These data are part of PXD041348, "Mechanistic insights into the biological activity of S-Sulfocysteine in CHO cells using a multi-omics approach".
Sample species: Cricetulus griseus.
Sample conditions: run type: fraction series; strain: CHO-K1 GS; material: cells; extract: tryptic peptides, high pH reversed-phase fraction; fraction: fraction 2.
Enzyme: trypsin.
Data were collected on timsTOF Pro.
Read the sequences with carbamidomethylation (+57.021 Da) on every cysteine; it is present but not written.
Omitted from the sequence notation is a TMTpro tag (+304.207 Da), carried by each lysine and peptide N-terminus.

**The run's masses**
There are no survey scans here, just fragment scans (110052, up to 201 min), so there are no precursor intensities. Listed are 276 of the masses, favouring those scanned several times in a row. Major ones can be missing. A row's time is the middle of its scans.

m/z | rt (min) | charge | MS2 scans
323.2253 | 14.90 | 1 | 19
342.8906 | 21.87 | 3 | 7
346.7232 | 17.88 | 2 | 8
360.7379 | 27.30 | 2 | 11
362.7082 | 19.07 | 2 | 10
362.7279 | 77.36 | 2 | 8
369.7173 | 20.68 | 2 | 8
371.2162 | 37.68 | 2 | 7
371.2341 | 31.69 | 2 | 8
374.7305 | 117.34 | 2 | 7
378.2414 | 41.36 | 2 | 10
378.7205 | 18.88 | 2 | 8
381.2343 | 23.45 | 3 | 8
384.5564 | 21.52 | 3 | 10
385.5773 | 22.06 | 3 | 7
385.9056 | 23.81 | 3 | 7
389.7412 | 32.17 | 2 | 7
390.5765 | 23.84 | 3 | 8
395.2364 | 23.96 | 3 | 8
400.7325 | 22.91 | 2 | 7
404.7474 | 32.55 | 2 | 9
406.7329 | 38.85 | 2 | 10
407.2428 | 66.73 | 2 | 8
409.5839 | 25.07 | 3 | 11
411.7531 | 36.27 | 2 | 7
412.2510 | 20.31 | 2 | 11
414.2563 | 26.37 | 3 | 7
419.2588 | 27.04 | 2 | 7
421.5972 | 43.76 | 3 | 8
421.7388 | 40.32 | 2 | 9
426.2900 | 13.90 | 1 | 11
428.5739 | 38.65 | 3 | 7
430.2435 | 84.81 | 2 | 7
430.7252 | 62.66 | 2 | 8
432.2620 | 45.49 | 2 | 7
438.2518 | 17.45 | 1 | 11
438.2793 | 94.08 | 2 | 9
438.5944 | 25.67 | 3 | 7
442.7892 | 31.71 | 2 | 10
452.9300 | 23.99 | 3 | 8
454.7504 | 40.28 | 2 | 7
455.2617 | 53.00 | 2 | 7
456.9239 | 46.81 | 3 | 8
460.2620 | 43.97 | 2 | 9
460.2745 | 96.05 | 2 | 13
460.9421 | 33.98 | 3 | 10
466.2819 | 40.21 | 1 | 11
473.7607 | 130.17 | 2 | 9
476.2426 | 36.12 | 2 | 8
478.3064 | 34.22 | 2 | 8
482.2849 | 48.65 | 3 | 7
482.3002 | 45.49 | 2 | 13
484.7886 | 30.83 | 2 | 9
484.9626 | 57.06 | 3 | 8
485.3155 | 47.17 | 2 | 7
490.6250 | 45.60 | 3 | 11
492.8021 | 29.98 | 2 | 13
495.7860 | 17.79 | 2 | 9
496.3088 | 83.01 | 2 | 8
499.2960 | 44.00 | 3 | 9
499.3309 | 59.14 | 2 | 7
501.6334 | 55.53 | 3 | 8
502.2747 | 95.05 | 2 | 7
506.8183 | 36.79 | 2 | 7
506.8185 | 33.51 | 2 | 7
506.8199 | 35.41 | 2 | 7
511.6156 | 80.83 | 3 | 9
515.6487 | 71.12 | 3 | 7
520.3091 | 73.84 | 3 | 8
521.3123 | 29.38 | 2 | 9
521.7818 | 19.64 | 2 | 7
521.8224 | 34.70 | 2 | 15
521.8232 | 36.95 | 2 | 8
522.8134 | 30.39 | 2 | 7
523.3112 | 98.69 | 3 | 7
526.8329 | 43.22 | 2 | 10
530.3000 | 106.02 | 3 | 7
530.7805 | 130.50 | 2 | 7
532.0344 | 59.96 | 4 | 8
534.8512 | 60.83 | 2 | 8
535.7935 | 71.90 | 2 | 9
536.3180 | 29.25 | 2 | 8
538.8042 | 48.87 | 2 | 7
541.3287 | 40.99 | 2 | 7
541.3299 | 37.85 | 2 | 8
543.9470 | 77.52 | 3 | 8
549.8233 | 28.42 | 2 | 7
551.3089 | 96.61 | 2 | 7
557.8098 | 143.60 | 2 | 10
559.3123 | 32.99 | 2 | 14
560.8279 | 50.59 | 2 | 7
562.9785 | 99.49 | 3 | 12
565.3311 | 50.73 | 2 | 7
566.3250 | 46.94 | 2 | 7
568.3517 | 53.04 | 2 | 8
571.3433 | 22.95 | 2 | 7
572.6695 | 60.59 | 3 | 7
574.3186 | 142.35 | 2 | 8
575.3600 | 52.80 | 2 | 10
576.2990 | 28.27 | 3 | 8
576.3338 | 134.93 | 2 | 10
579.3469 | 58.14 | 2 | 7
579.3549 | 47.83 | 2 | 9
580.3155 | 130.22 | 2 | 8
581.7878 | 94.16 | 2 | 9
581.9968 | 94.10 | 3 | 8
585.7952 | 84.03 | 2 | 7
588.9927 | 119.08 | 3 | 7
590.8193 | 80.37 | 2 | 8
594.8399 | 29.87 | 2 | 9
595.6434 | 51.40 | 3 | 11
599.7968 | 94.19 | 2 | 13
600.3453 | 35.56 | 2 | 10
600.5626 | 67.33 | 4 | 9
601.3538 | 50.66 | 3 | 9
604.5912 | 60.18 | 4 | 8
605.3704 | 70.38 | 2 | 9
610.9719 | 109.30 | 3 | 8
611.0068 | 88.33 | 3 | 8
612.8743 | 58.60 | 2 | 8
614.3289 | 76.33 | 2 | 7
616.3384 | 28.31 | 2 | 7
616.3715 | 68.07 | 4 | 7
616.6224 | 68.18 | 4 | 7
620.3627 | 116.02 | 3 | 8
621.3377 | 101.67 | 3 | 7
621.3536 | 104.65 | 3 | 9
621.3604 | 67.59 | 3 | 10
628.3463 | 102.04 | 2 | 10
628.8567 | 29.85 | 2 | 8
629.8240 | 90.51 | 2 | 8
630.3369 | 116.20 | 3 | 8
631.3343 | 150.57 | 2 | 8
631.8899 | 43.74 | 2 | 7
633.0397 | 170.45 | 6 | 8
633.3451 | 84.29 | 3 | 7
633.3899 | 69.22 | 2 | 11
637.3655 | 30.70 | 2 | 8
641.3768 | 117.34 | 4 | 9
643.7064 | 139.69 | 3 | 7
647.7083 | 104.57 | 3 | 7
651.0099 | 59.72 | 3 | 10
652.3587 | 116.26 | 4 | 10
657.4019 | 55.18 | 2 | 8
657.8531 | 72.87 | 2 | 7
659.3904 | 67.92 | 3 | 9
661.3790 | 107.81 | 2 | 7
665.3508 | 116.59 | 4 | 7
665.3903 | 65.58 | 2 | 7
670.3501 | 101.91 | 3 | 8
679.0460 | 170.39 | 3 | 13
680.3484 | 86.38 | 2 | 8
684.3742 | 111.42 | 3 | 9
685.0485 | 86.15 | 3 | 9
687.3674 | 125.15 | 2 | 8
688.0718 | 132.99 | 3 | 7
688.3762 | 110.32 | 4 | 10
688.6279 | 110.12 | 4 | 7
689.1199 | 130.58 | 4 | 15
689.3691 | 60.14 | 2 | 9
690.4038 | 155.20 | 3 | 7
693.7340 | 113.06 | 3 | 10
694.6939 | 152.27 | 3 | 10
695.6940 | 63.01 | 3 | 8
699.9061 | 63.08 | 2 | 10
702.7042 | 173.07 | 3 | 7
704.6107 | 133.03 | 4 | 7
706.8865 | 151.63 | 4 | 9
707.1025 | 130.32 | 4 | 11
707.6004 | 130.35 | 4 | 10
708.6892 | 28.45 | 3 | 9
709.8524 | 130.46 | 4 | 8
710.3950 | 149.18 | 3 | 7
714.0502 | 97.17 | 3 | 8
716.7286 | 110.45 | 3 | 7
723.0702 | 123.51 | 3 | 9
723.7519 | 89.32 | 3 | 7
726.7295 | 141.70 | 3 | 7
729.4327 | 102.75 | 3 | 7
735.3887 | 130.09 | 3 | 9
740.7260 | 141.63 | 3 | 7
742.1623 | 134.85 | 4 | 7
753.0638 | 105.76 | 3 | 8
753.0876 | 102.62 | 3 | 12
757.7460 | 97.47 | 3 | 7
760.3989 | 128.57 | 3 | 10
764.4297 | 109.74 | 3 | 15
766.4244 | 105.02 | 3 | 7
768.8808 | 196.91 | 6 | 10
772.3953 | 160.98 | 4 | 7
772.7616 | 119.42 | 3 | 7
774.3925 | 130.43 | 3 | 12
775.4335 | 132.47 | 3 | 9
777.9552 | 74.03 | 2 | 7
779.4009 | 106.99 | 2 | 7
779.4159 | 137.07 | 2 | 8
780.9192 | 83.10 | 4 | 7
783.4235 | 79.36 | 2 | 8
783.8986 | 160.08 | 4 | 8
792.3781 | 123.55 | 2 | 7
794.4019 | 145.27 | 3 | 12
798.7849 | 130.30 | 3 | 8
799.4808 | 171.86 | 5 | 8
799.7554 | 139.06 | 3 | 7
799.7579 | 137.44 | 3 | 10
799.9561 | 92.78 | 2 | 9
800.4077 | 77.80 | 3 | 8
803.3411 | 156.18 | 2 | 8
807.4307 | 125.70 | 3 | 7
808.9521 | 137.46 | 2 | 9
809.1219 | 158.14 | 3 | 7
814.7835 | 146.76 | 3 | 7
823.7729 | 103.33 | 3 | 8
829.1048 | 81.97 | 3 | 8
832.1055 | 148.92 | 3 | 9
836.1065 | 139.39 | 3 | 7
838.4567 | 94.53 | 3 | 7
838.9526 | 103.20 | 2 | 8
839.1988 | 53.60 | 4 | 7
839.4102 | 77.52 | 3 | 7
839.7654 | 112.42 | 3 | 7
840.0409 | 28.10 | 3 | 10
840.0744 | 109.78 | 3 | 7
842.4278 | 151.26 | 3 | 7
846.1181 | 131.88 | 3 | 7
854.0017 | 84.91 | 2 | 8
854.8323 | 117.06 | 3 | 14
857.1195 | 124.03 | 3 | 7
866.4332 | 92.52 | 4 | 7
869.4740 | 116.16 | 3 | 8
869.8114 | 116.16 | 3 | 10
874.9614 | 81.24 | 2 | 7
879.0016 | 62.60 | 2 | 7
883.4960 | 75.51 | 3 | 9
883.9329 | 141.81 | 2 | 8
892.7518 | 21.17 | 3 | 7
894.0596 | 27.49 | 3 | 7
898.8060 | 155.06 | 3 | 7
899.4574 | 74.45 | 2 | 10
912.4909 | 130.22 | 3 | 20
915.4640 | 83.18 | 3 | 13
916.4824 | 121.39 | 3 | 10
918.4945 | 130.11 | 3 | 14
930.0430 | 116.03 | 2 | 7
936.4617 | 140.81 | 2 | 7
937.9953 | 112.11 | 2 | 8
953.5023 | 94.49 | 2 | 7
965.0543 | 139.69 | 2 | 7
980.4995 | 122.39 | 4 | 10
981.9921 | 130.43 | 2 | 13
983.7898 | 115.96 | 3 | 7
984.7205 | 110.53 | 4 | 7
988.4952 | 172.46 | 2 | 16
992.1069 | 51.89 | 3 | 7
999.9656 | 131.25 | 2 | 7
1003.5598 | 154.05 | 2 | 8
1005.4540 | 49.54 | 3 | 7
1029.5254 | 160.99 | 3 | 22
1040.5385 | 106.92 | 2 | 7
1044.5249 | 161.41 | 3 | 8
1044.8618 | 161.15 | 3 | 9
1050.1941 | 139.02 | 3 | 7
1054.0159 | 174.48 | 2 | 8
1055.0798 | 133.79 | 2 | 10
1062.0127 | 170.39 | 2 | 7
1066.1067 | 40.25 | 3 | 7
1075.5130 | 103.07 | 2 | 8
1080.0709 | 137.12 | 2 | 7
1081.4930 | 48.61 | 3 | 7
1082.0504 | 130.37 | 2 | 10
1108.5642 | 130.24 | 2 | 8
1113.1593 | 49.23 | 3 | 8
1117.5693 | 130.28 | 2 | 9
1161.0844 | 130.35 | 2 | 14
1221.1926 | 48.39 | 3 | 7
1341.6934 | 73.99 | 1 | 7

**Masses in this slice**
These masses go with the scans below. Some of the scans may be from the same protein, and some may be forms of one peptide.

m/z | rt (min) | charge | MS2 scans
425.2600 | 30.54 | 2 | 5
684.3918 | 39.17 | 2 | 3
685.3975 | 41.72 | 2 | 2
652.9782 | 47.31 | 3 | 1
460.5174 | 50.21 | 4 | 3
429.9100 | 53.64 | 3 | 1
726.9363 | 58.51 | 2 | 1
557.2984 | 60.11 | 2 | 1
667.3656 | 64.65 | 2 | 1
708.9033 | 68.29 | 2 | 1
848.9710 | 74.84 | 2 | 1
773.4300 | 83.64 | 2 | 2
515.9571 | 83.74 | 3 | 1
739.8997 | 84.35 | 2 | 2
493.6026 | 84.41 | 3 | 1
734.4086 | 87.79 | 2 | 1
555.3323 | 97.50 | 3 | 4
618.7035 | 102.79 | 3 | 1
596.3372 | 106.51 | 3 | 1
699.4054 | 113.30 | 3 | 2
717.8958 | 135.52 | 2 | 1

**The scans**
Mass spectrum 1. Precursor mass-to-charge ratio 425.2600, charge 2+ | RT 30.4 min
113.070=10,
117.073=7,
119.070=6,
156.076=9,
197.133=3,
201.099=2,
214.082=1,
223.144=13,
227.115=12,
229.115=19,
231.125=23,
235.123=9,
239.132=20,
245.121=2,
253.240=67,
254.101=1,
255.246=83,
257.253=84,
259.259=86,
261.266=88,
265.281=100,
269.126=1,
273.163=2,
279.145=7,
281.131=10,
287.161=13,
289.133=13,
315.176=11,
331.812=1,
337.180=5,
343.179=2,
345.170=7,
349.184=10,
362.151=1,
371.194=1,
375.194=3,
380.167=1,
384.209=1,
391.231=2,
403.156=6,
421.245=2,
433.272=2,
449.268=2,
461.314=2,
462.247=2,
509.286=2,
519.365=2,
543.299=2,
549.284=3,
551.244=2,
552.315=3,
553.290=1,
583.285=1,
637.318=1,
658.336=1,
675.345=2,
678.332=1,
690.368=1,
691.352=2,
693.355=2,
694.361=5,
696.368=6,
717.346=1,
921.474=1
Assignment: unassigned

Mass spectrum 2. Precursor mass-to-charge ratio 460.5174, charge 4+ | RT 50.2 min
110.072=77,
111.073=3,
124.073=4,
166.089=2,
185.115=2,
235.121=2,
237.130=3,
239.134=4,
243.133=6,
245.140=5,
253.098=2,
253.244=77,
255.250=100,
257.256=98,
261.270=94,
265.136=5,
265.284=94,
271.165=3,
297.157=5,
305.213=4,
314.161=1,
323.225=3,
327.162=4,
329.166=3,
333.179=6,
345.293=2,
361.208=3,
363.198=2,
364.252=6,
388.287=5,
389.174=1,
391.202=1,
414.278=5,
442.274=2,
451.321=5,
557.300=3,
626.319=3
Assignment: no confident match

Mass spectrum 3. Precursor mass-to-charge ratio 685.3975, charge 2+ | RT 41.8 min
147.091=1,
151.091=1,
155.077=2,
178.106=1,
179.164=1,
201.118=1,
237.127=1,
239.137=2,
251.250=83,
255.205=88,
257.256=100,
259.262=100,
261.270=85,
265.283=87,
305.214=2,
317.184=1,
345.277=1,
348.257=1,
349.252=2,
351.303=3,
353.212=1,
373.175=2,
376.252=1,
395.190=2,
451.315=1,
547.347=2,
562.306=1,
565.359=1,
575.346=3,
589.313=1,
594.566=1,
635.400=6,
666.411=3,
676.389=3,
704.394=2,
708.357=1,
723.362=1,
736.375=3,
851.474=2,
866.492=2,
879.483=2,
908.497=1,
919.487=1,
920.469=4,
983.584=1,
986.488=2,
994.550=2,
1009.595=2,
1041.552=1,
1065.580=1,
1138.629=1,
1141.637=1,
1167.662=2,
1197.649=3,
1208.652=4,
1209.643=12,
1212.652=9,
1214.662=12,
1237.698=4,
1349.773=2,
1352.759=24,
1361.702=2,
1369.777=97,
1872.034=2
Assignment: AQAETNK - 0.90
Labelled peaks: 305.214: whole tag | 348.257: a1 | 376.252: b1 | 451.315: y1 | 547.347: a3 | 565.359: y2 | 575.346: b3 | 666.411: y3 | 676.389: precursor-H2O^2+ | 704.394: b4 | 866.492: y5 | 919.487: b6 | 994.550: y6

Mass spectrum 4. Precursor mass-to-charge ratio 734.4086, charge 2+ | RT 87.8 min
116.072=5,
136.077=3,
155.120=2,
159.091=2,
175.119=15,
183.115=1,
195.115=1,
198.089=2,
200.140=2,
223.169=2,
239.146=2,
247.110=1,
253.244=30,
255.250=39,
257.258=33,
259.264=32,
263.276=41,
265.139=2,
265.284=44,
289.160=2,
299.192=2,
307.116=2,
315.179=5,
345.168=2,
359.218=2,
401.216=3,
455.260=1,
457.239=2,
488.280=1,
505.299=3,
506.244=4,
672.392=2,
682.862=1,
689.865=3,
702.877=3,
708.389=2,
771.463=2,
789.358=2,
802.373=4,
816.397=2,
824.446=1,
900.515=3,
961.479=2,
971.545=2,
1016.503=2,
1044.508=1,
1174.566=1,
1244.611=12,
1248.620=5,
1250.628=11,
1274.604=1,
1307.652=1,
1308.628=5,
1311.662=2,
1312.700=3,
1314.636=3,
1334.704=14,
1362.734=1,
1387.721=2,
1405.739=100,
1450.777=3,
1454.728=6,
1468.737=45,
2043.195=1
Assignment: not identified

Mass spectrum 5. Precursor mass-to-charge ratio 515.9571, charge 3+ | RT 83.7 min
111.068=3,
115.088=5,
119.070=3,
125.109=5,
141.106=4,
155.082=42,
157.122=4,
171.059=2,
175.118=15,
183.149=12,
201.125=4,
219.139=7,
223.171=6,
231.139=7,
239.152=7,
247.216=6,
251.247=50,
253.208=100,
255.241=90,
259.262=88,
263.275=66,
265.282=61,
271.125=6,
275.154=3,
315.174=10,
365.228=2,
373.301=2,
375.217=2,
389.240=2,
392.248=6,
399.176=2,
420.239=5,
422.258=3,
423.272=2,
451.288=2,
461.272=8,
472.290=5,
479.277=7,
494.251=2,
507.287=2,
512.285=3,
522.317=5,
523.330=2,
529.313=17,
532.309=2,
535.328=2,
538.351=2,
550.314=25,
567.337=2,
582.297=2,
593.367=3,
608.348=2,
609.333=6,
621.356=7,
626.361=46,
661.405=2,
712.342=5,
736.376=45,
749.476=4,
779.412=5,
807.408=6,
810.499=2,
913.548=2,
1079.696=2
Assignment: SSAADALPGPISR - 0.99
Labelled peaks: 175.118: y1 | 392.248: b1 | 451.288: a2 | 461.272: b2-H2O | 472.290: y4 | 479.277: b2 | 512.285: y5-NH3 | 522.317: a3 | 529.313: y5 | 532.309: b3-H2O | 550.314: b3 | 608.348: y6-H2O | 609.333: y6-NH3 | 621.356: b4 | 626.361: y6 | 736.376: b5 | 807.408: b6 | 810.499: y8

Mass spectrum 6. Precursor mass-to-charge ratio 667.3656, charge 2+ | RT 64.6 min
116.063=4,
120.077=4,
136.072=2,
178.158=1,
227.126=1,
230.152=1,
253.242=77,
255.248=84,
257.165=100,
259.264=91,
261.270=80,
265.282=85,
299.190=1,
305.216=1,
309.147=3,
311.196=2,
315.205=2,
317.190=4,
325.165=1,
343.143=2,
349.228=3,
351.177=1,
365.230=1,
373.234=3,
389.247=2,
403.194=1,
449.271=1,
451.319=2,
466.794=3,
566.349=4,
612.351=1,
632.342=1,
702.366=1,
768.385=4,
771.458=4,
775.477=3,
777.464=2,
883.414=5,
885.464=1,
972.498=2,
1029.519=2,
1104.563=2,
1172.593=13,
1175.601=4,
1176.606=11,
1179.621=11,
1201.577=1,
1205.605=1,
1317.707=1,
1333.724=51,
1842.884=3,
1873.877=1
Assignment: GSFGDDK - 0.90
Labelled peaks: 305.216: whole tag | 449.271: b2 | 451.319: y1 | 566.349: y2 | 768.385: b5 | 883.414: b6 | 885.464: y5 | 972.498: y6 | 1333.724: precursor

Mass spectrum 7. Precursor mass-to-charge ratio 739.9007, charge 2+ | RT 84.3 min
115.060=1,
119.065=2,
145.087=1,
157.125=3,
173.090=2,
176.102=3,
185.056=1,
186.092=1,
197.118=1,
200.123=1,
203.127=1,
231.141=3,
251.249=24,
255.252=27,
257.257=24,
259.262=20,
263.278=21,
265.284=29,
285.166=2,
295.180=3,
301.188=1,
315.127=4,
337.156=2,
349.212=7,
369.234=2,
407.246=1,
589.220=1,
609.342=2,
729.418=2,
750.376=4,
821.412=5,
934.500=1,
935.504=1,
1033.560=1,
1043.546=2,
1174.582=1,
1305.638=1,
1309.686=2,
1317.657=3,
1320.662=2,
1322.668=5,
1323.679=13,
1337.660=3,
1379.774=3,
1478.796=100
Assignment: MANEAILQER - 0.90
Labelled peaks: 729.418: y6 | 750.376: b4 | 821.412: b5 | 934.500: b6 | 1043.546: y9 | 1478.796: precursor

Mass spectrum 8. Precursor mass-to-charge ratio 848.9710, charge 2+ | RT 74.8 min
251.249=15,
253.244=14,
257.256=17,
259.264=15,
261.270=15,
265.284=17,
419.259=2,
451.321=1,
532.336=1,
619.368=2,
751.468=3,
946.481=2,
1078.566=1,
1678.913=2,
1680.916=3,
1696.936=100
Assignment: NLSPDDGGSVK - 0.90
Labelled peaks: 419.259: b1 | 451.321: y1 | 532.336: b2 | 619.368: b3 | 751.468: y5 | 946.481: b6 | 1078.566: y8 | 1696.936: precursor

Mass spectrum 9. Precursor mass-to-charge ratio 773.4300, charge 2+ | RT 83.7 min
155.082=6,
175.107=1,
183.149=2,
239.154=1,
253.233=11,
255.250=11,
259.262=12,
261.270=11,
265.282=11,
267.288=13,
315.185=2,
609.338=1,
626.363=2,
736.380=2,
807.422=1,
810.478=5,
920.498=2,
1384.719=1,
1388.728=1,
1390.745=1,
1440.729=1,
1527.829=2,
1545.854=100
Same neutral mass as scan 5, at another charge and at about the same time. Recurring here: that scan's b5, b6 and y6.
Assignment: SSAADALPGPISR - 0.90
Labelled peaks: 609.338: y6-NH3 | 626.363: y6 | 736.380: b5 | 807.422: b6 | 810.478: y8 | 920.498: b7 | 1545.854: precursor

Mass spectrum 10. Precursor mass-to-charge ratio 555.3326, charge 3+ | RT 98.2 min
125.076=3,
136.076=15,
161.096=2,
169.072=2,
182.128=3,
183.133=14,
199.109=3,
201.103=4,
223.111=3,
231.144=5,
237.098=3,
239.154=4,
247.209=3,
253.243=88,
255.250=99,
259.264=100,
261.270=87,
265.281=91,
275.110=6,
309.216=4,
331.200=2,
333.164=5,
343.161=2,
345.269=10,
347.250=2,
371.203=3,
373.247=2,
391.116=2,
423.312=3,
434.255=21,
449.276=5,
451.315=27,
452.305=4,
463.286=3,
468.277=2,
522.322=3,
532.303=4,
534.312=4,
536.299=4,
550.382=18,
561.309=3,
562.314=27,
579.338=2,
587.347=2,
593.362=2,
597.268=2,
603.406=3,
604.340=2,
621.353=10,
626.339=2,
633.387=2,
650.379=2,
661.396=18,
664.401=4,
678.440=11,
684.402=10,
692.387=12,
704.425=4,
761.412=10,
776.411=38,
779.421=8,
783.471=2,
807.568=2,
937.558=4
Assignment: EQVDPLQVK - 0.99
Labelled peaks: 434.255: b1 | 451.315: y1 | 534.312: a2 | 550.382: y2 | 562.314: b2 | 633.387: a3 | 661.396: b3 | 678.440: y3 | 776.411: b4
Probable co-eluting peptide: GSSPPGPVPEGLIR, 3+, precursor 556.31. Ions: 536.299: b3 | 587.347: y5 | 684.402: y6 | 783.471: y7

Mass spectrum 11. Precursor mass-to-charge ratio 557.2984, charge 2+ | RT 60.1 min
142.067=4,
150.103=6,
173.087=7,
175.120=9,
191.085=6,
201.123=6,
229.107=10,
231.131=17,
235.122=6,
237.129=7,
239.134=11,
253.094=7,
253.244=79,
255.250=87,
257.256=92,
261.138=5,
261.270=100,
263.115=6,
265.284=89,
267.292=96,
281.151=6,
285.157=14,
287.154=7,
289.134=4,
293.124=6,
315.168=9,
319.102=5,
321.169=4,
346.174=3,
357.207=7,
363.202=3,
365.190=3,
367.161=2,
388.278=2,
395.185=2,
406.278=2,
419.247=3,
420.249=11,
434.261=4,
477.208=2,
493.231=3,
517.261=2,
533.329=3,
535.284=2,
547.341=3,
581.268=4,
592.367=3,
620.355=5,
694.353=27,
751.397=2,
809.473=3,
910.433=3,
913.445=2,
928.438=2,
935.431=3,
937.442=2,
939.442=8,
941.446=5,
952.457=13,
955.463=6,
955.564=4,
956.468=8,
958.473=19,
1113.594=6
Assignment: DLSMSTR - 0.90
Labelled peaks: 175.120: y1 | 346.174: y3-NH3 | 363.202: y3 | 420.249: b1 | 477.208: y4-NH3 | 533.329: b2 | 581.268: y5 | 592.367: a3 | 620.355: b3 | 694.353: y6 | 751.397: b4 | 1113.594: precursor

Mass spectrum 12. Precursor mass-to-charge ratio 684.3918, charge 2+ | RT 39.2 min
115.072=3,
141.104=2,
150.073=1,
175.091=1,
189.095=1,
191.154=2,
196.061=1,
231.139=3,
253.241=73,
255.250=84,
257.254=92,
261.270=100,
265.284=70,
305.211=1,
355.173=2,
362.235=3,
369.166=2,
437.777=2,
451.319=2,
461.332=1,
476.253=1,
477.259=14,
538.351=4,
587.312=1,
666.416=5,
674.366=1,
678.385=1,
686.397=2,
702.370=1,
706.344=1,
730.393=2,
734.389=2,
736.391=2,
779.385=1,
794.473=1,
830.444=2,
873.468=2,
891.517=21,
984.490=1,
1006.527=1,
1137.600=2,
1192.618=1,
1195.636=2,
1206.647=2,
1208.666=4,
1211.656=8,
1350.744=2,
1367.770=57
Assignment: GDPQQSK - 0.85
Labelled peaks: 305.211: whole tag | 362.235: b1 | 451.319: y1 | 477.259: b2 | 538.351: y2 | 666.416: y3 | 702.370: b4 | 794.473: y4 | 830.444: b5 | 891.517: y5 | 1367.770: precursor

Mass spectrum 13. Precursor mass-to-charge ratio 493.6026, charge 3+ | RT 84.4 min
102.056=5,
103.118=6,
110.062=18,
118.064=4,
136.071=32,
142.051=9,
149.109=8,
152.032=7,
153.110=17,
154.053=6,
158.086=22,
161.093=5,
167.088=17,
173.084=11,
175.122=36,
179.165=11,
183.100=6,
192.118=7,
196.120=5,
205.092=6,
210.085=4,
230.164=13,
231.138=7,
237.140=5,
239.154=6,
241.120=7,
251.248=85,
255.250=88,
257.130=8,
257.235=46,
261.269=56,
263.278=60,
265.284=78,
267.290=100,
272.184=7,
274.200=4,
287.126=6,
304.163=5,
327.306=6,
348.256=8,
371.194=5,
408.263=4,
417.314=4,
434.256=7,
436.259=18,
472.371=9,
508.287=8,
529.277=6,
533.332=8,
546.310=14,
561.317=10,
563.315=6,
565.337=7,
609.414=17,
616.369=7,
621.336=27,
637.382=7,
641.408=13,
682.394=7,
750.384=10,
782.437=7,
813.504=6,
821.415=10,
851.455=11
Assignment: MANEAILQER - 0.90
Labelled peaks: 102.056: imm(E) | 175.122: y1 | 304.163: y2 | 408.263: a1 | 436.259: b1 | 621.336: b3 | 750.384: b4 | 821.415: b5

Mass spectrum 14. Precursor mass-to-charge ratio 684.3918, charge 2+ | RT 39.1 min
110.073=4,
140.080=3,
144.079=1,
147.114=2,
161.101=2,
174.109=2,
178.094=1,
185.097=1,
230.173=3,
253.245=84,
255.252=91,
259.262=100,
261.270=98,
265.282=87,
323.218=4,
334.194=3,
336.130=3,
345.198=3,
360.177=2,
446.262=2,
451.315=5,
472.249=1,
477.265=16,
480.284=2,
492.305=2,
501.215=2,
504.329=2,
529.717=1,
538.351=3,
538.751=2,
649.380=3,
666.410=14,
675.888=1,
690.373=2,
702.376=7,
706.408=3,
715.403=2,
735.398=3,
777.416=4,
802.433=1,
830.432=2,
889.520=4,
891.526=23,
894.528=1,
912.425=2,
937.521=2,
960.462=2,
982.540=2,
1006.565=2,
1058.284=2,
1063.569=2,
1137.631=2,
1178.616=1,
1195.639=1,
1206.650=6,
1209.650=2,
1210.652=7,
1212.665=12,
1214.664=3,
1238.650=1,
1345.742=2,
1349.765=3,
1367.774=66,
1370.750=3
Assignment: GDPQQSK - 0.50
Labelled peaks: 446.262: y5^2+ | 451.315: y1 | 477.265: b2 | 538.351: y2 | 649.380: y3-NH3 | 666.410: y3 | 675.888: precursor-NH3^2+ | 702.376: b4 | 802.433: a5 | 830.432: b5 | 891.526: y5 | 1006.565: y6 | 1367.774: precursor

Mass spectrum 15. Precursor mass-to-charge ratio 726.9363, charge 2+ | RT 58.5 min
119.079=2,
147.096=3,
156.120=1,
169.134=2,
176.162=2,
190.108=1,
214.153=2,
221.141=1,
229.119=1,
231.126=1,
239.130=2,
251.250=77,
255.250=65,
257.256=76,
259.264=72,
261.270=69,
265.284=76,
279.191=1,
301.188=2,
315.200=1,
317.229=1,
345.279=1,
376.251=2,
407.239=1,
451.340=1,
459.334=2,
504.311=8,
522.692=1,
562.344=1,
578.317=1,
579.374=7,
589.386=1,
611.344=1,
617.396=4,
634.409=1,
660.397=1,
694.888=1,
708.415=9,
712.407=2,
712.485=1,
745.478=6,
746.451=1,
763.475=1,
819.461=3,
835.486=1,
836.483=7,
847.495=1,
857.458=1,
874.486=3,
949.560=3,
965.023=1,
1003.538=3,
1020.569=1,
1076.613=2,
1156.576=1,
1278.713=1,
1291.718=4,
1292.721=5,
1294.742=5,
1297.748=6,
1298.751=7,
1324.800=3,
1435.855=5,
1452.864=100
Assignment: AQIQEQK - 0.90
Labelled peaks: 376.251: b1 | 504.311: b2 | 562.344: y2-NH3 | 579.374: y2 | 617.396: b3 | 708.415: y3 | 819.461: y4-NH3 | 836.483: y4 | 857.458: b5-NH3 | 874.486: b5 | 949.560: y5 | 1452.864: precursor

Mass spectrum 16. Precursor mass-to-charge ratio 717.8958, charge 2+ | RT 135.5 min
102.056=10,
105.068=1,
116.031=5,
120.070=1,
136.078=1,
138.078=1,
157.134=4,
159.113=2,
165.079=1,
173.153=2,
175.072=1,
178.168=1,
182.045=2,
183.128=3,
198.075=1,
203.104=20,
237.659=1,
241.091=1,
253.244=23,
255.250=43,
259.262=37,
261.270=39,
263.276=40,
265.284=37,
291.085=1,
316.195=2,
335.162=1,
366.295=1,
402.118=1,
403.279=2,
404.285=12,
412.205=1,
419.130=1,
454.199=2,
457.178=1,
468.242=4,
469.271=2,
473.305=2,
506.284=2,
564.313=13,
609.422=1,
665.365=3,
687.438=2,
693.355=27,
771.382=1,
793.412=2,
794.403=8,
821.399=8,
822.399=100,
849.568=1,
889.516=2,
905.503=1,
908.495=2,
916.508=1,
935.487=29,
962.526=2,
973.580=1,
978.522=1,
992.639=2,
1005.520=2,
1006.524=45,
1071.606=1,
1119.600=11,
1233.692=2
Assignment: VCEEIAIIPS - 0.99
Labelled peaks: 102.056: imm(E) | 203.104: y2 | 404.285: b1 | 564.313: b2 | 665.365: a3 | 693.355: b3 | 794.403: a4 | 822.399: b4 | 935.487: b5 | 978.522: a6 | 1006.524: b6 | 1119.600: b7

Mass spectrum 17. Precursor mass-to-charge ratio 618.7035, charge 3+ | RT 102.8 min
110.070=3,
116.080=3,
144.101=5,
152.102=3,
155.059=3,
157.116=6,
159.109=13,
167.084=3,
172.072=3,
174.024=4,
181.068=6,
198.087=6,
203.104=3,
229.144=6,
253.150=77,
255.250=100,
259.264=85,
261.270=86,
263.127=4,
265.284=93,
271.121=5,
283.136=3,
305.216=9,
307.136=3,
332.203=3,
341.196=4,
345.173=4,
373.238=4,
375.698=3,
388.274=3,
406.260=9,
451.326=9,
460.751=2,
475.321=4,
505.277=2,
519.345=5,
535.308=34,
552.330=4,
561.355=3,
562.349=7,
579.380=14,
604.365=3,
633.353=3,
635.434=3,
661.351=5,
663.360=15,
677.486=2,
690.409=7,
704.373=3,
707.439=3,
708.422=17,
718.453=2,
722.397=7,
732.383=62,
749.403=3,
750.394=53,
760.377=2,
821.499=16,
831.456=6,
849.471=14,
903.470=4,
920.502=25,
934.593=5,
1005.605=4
Assignment: TEQSVALLEQK - 0.90
Labelled peaks: 305.216: whole tag | 406.260: b1 | 451.326: y1 | 535.308: b2 | 562.349: y2-NH3 | 579.380: y2 | 663.360: b3 | 690.409: y3-H2O | 708.422: y3 | 722.397: a4 | 732.383: b4-H2O | 750.394: b4 | 821.499: y4 | 831.456: b5-H2O | 849.471: b5 | 903.470: b6-NH3 | 920.502: b6 | 934.593: y5

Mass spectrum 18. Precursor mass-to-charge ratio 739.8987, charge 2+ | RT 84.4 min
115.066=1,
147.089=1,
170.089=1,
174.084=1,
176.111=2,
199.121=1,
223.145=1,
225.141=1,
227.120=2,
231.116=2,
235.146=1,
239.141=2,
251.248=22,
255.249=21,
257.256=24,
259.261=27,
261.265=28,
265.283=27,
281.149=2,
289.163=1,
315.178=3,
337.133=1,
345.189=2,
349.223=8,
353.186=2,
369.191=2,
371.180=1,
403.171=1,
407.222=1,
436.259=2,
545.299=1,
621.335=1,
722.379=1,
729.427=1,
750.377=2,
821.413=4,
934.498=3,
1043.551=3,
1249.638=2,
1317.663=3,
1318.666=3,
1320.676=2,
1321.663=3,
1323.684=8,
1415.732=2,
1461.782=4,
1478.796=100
Same neutral mass as scan 13, in a different charge state and at about the same time. Recurring here: scan 13's b1, b3, b4 and b5.
Assignment: MANEAILQER - 0.90
Labelled peaks: 436.259: b1 | 545.299: y4 | 621.335: b3 | 722.379: a4 | 729.427: y6 | 750.377: b4 | 821.413: b5 | 934.498: b6 | 1043.551: y9 | 1478.796: precursor

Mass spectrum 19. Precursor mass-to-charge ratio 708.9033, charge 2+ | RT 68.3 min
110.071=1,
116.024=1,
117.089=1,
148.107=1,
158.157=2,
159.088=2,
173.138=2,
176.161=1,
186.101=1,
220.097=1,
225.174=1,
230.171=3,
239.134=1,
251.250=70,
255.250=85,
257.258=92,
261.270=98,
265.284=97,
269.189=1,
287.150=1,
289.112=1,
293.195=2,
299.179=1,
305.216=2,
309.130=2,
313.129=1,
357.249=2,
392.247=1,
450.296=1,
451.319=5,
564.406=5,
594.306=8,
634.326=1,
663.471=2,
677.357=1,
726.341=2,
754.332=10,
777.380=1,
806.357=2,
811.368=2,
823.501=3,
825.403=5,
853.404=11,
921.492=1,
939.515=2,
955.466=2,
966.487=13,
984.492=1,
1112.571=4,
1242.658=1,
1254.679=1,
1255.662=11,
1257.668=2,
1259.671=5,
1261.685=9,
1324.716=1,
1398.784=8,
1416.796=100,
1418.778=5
Assignment: SSDCVIK - 0.90
Labelled peaks: 305.216: whole tag | 392.247: b1 | 451.319: y1 | 564.406: y2 | 594.306: b3 | 663.471: y3 | 726.341: a4 | 754.332: b4 | 823.501: y4 | 825.403: a5 | 853.404: b5 | 966.487: b6 | 1416.796: precursor

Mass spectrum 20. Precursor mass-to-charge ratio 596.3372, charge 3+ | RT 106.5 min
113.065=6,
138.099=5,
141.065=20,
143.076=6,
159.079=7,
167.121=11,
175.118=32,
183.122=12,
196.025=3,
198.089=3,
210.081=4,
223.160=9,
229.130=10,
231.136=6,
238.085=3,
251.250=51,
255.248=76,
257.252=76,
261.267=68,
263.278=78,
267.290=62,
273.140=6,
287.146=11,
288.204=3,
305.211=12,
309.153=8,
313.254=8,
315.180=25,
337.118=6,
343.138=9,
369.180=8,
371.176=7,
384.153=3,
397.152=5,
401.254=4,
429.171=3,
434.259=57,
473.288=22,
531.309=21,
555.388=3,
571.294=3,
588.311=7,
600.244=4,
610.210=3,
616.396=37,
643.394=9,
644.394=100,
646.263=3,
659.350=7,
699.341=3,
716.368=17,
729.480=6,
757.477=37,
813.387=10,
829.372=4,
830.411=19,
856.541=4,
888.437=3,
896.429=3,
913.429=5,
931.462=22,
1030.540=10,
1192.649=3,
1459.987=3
Assignment: EPLLVTNGADNALR - 0.99
Labelled peaks: 175.118: y1 | 288.204: y2 | 434.259: b1 | 473.288: y4 | 531.309: b2 | 588.311: y5 | 616.396: a3 | 644.394: b3 | 659.350: y6 | 699.341: y7-NH3 | 716.368: y7 | 729.480: a4 | 757.477: b4 | 813.387: y8-NH3 | 830.411: y8 | 856.541: b5 | 931.462: y9 | 1030.540: y10

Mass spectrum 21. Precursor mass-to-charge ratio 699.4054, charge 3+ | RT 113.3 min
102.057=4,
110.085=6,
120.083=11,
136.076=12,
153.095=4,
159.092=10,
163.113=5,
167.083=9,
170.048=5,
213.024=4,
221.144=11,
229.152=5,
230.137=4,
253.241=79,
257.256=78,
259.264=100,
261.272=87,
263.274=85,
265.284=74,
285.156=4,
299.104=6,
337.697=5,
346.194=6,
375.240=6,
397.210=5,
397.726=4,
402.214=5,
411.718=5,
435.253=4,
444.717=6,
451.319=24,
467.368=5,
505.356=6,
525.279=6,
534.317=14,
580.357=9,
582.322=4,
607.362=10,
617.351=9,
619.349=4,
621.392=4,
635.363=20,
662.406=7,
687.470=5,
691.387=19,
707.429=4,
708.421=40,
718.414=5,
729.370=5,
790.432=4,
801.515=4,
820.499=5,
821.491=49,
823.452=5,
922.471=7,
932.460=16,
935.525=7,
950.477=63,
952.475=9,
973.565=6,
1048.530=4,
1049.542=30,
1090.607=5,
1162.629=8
Assignment: QTTGEEVLLIQEK - 0.99
Labelled peaks: 346.194: y3-NH3^2+ | 451.319: y1 | 534.317: b2 | 580.357: y2 | 607.362: a3 | 617.351: b3-H2O | 635.363: b3 | 691.387: y3-NH3 | 708.421: y3 | 821.491: y4 | 932.460: b6-H2O | 950.477: b6 | 1049.542: b7 | 1162.629: b8

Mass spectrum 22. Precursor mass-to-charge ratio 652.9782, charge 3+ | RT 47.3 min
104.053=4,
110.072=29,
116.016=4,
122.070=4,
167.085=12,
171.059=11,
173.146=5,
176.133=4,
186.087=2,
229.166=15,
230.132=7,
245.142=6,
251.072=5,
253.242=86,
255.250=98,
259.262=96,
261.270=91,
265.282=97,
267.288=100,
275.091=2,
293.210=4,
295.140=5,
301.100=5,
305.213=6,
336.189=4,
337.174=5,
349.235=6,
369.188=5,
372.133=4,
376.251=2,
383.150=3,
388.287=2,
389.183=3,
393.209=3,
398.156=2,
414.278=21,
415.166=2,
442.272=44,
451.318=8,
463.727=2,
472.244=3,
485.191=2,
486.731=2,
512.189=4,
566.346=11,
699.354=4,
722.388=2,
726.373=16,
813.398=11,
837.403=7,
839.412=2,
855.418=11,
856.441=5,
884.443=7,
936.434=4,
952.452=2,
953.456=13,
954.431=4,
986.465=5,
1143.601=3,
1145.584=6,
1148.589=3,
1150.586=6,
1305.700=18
Assignment: HPCNASMECDK - 0.99
Labelled peaks: 104.053: imm(M) | 110.072: imm(H) | 305.213: whole tag | 372.133: PCN internal | 414.278: a1 | 442.272: b1 | 451.318: y1 | 566.346: y2 | 699.354: b3 | 726.373: y3 | 813.398: b4 | 837.403: y4-H2O | 855.418: y4 | 856.441: a5 | 884.443: b5 | 953.456: b6-H2O | 954.431: b6-NH3 | 986.465: y5

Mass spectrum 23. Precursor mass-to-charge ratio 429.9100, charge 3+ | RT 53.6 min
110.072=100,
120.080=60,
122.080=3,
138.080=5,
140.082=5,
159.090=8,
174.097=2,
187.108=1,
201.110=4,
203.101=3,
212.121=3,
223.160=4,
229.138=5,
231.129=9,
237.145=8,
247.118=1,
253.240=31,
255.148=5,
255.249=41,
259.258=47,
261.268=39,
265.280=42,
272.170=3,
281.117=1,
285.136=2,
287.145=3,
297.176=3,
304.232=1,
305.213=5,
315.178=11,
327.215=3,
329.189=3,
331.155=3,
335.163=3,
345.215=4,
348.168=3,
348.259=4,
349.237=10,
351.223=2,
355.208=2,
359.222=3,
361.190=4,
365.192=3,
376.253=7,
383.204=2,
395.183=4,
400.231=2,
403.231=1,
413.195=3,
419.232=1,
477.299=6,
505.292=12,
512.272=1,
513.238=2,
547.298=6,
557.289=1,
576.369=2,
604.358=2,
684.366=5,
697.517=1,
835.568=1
Assignment: AEVHFQPR - 0.98
Labelled peaks: 110.072: imm(H) | 120.080: imm(F) | 255.148: y2-NH3 | 272.170: y2 | 305.213: whole tag | 348.259: a1 | 376.253: b1 | 383.204: y3-NH3 | 400.231: y3 | 413.195: HFQ internal | 477.299: a2 | 505.292: b2 | 547.298: y4 | 576.369: a3 | 604.358: b3 | 684.366: y5

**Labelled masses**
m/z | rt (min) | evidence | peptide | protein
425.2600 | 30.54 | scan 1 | unassigned | -
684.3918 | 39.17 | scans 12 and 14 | GDPQQSK | Wdr36
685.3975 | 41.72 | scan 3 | AQAETNK | Macf1
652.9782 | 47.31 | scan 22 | HPCNASMECDK | ZNF330
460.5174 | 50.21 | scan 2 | unassigned | -
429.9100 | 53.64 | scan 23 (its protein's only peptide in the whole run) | AEVHFQPR | Rflnb (rests on one peptide)
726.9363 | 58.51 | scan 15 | AQIQEQK | Macf1
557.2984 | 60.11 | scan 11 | DLSMSTR | ZNF330
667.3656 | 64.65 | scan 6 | GSFGDDK | Wdr36
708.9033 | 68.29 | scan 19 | SSDCVIK | ZNF330
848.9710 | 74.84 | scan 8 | NLSPDDGGSVK | Wdr36
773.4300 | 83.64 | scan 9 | SSAADALPGPISR | Ncoa5
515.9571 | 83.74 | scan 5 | SSAADALPGPISR | Ncoa5
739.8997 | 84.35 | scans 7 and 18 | MANEAILQER | Ncoa5
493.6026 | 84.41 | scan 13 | MANEAILQER | Ncoa5
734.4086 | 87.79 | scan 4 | unassigned | -
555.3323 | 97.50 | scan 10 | EQVDPLQVK | Macf1
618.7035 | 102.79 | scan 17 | TEQSVALLEQK | Macf1
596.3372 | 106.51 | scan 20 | EPLLVTNGADNALR | Wdr36
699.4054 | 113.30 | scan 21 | QTTGEEVLLIQEK | Macf1
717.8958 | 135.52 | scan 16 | VCEEIAIIPS | RPS17

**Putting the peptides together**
- Scans 3, 10, 15, 17 and 21: 5 peptides of Actin cross-linking family 7 (Macf1, A0A9J7GP70). These scans cover residues 4465-4471, 5242-5250, 5342-5348, 5592-5604 and 6481-6491 of its 7463 residues.
- Scans 5, 7, 9, 13 and 18: 2 peptides of Nuclear receptor coactivator 5 (Ncoa5, G3H8U6). These scans cover residues 309-318 and 370-382 of its 573 residues.
- Scans 6, 8, 12 and 20: 4 peptides of WD repeat domain 36 (Wdr36, A0A8C2M152). These scans cover residues 314-327, 499-505, 777-783 and 830-840 of its 920 residues. Scan 14 may belong here too.
- Scans 11, 19 and 22: 3 peptides of Zinc finger protein 330 (ZNF330, O70524). These scans cover residues 34-44, 79-85 and 225-231 of its 317 residues.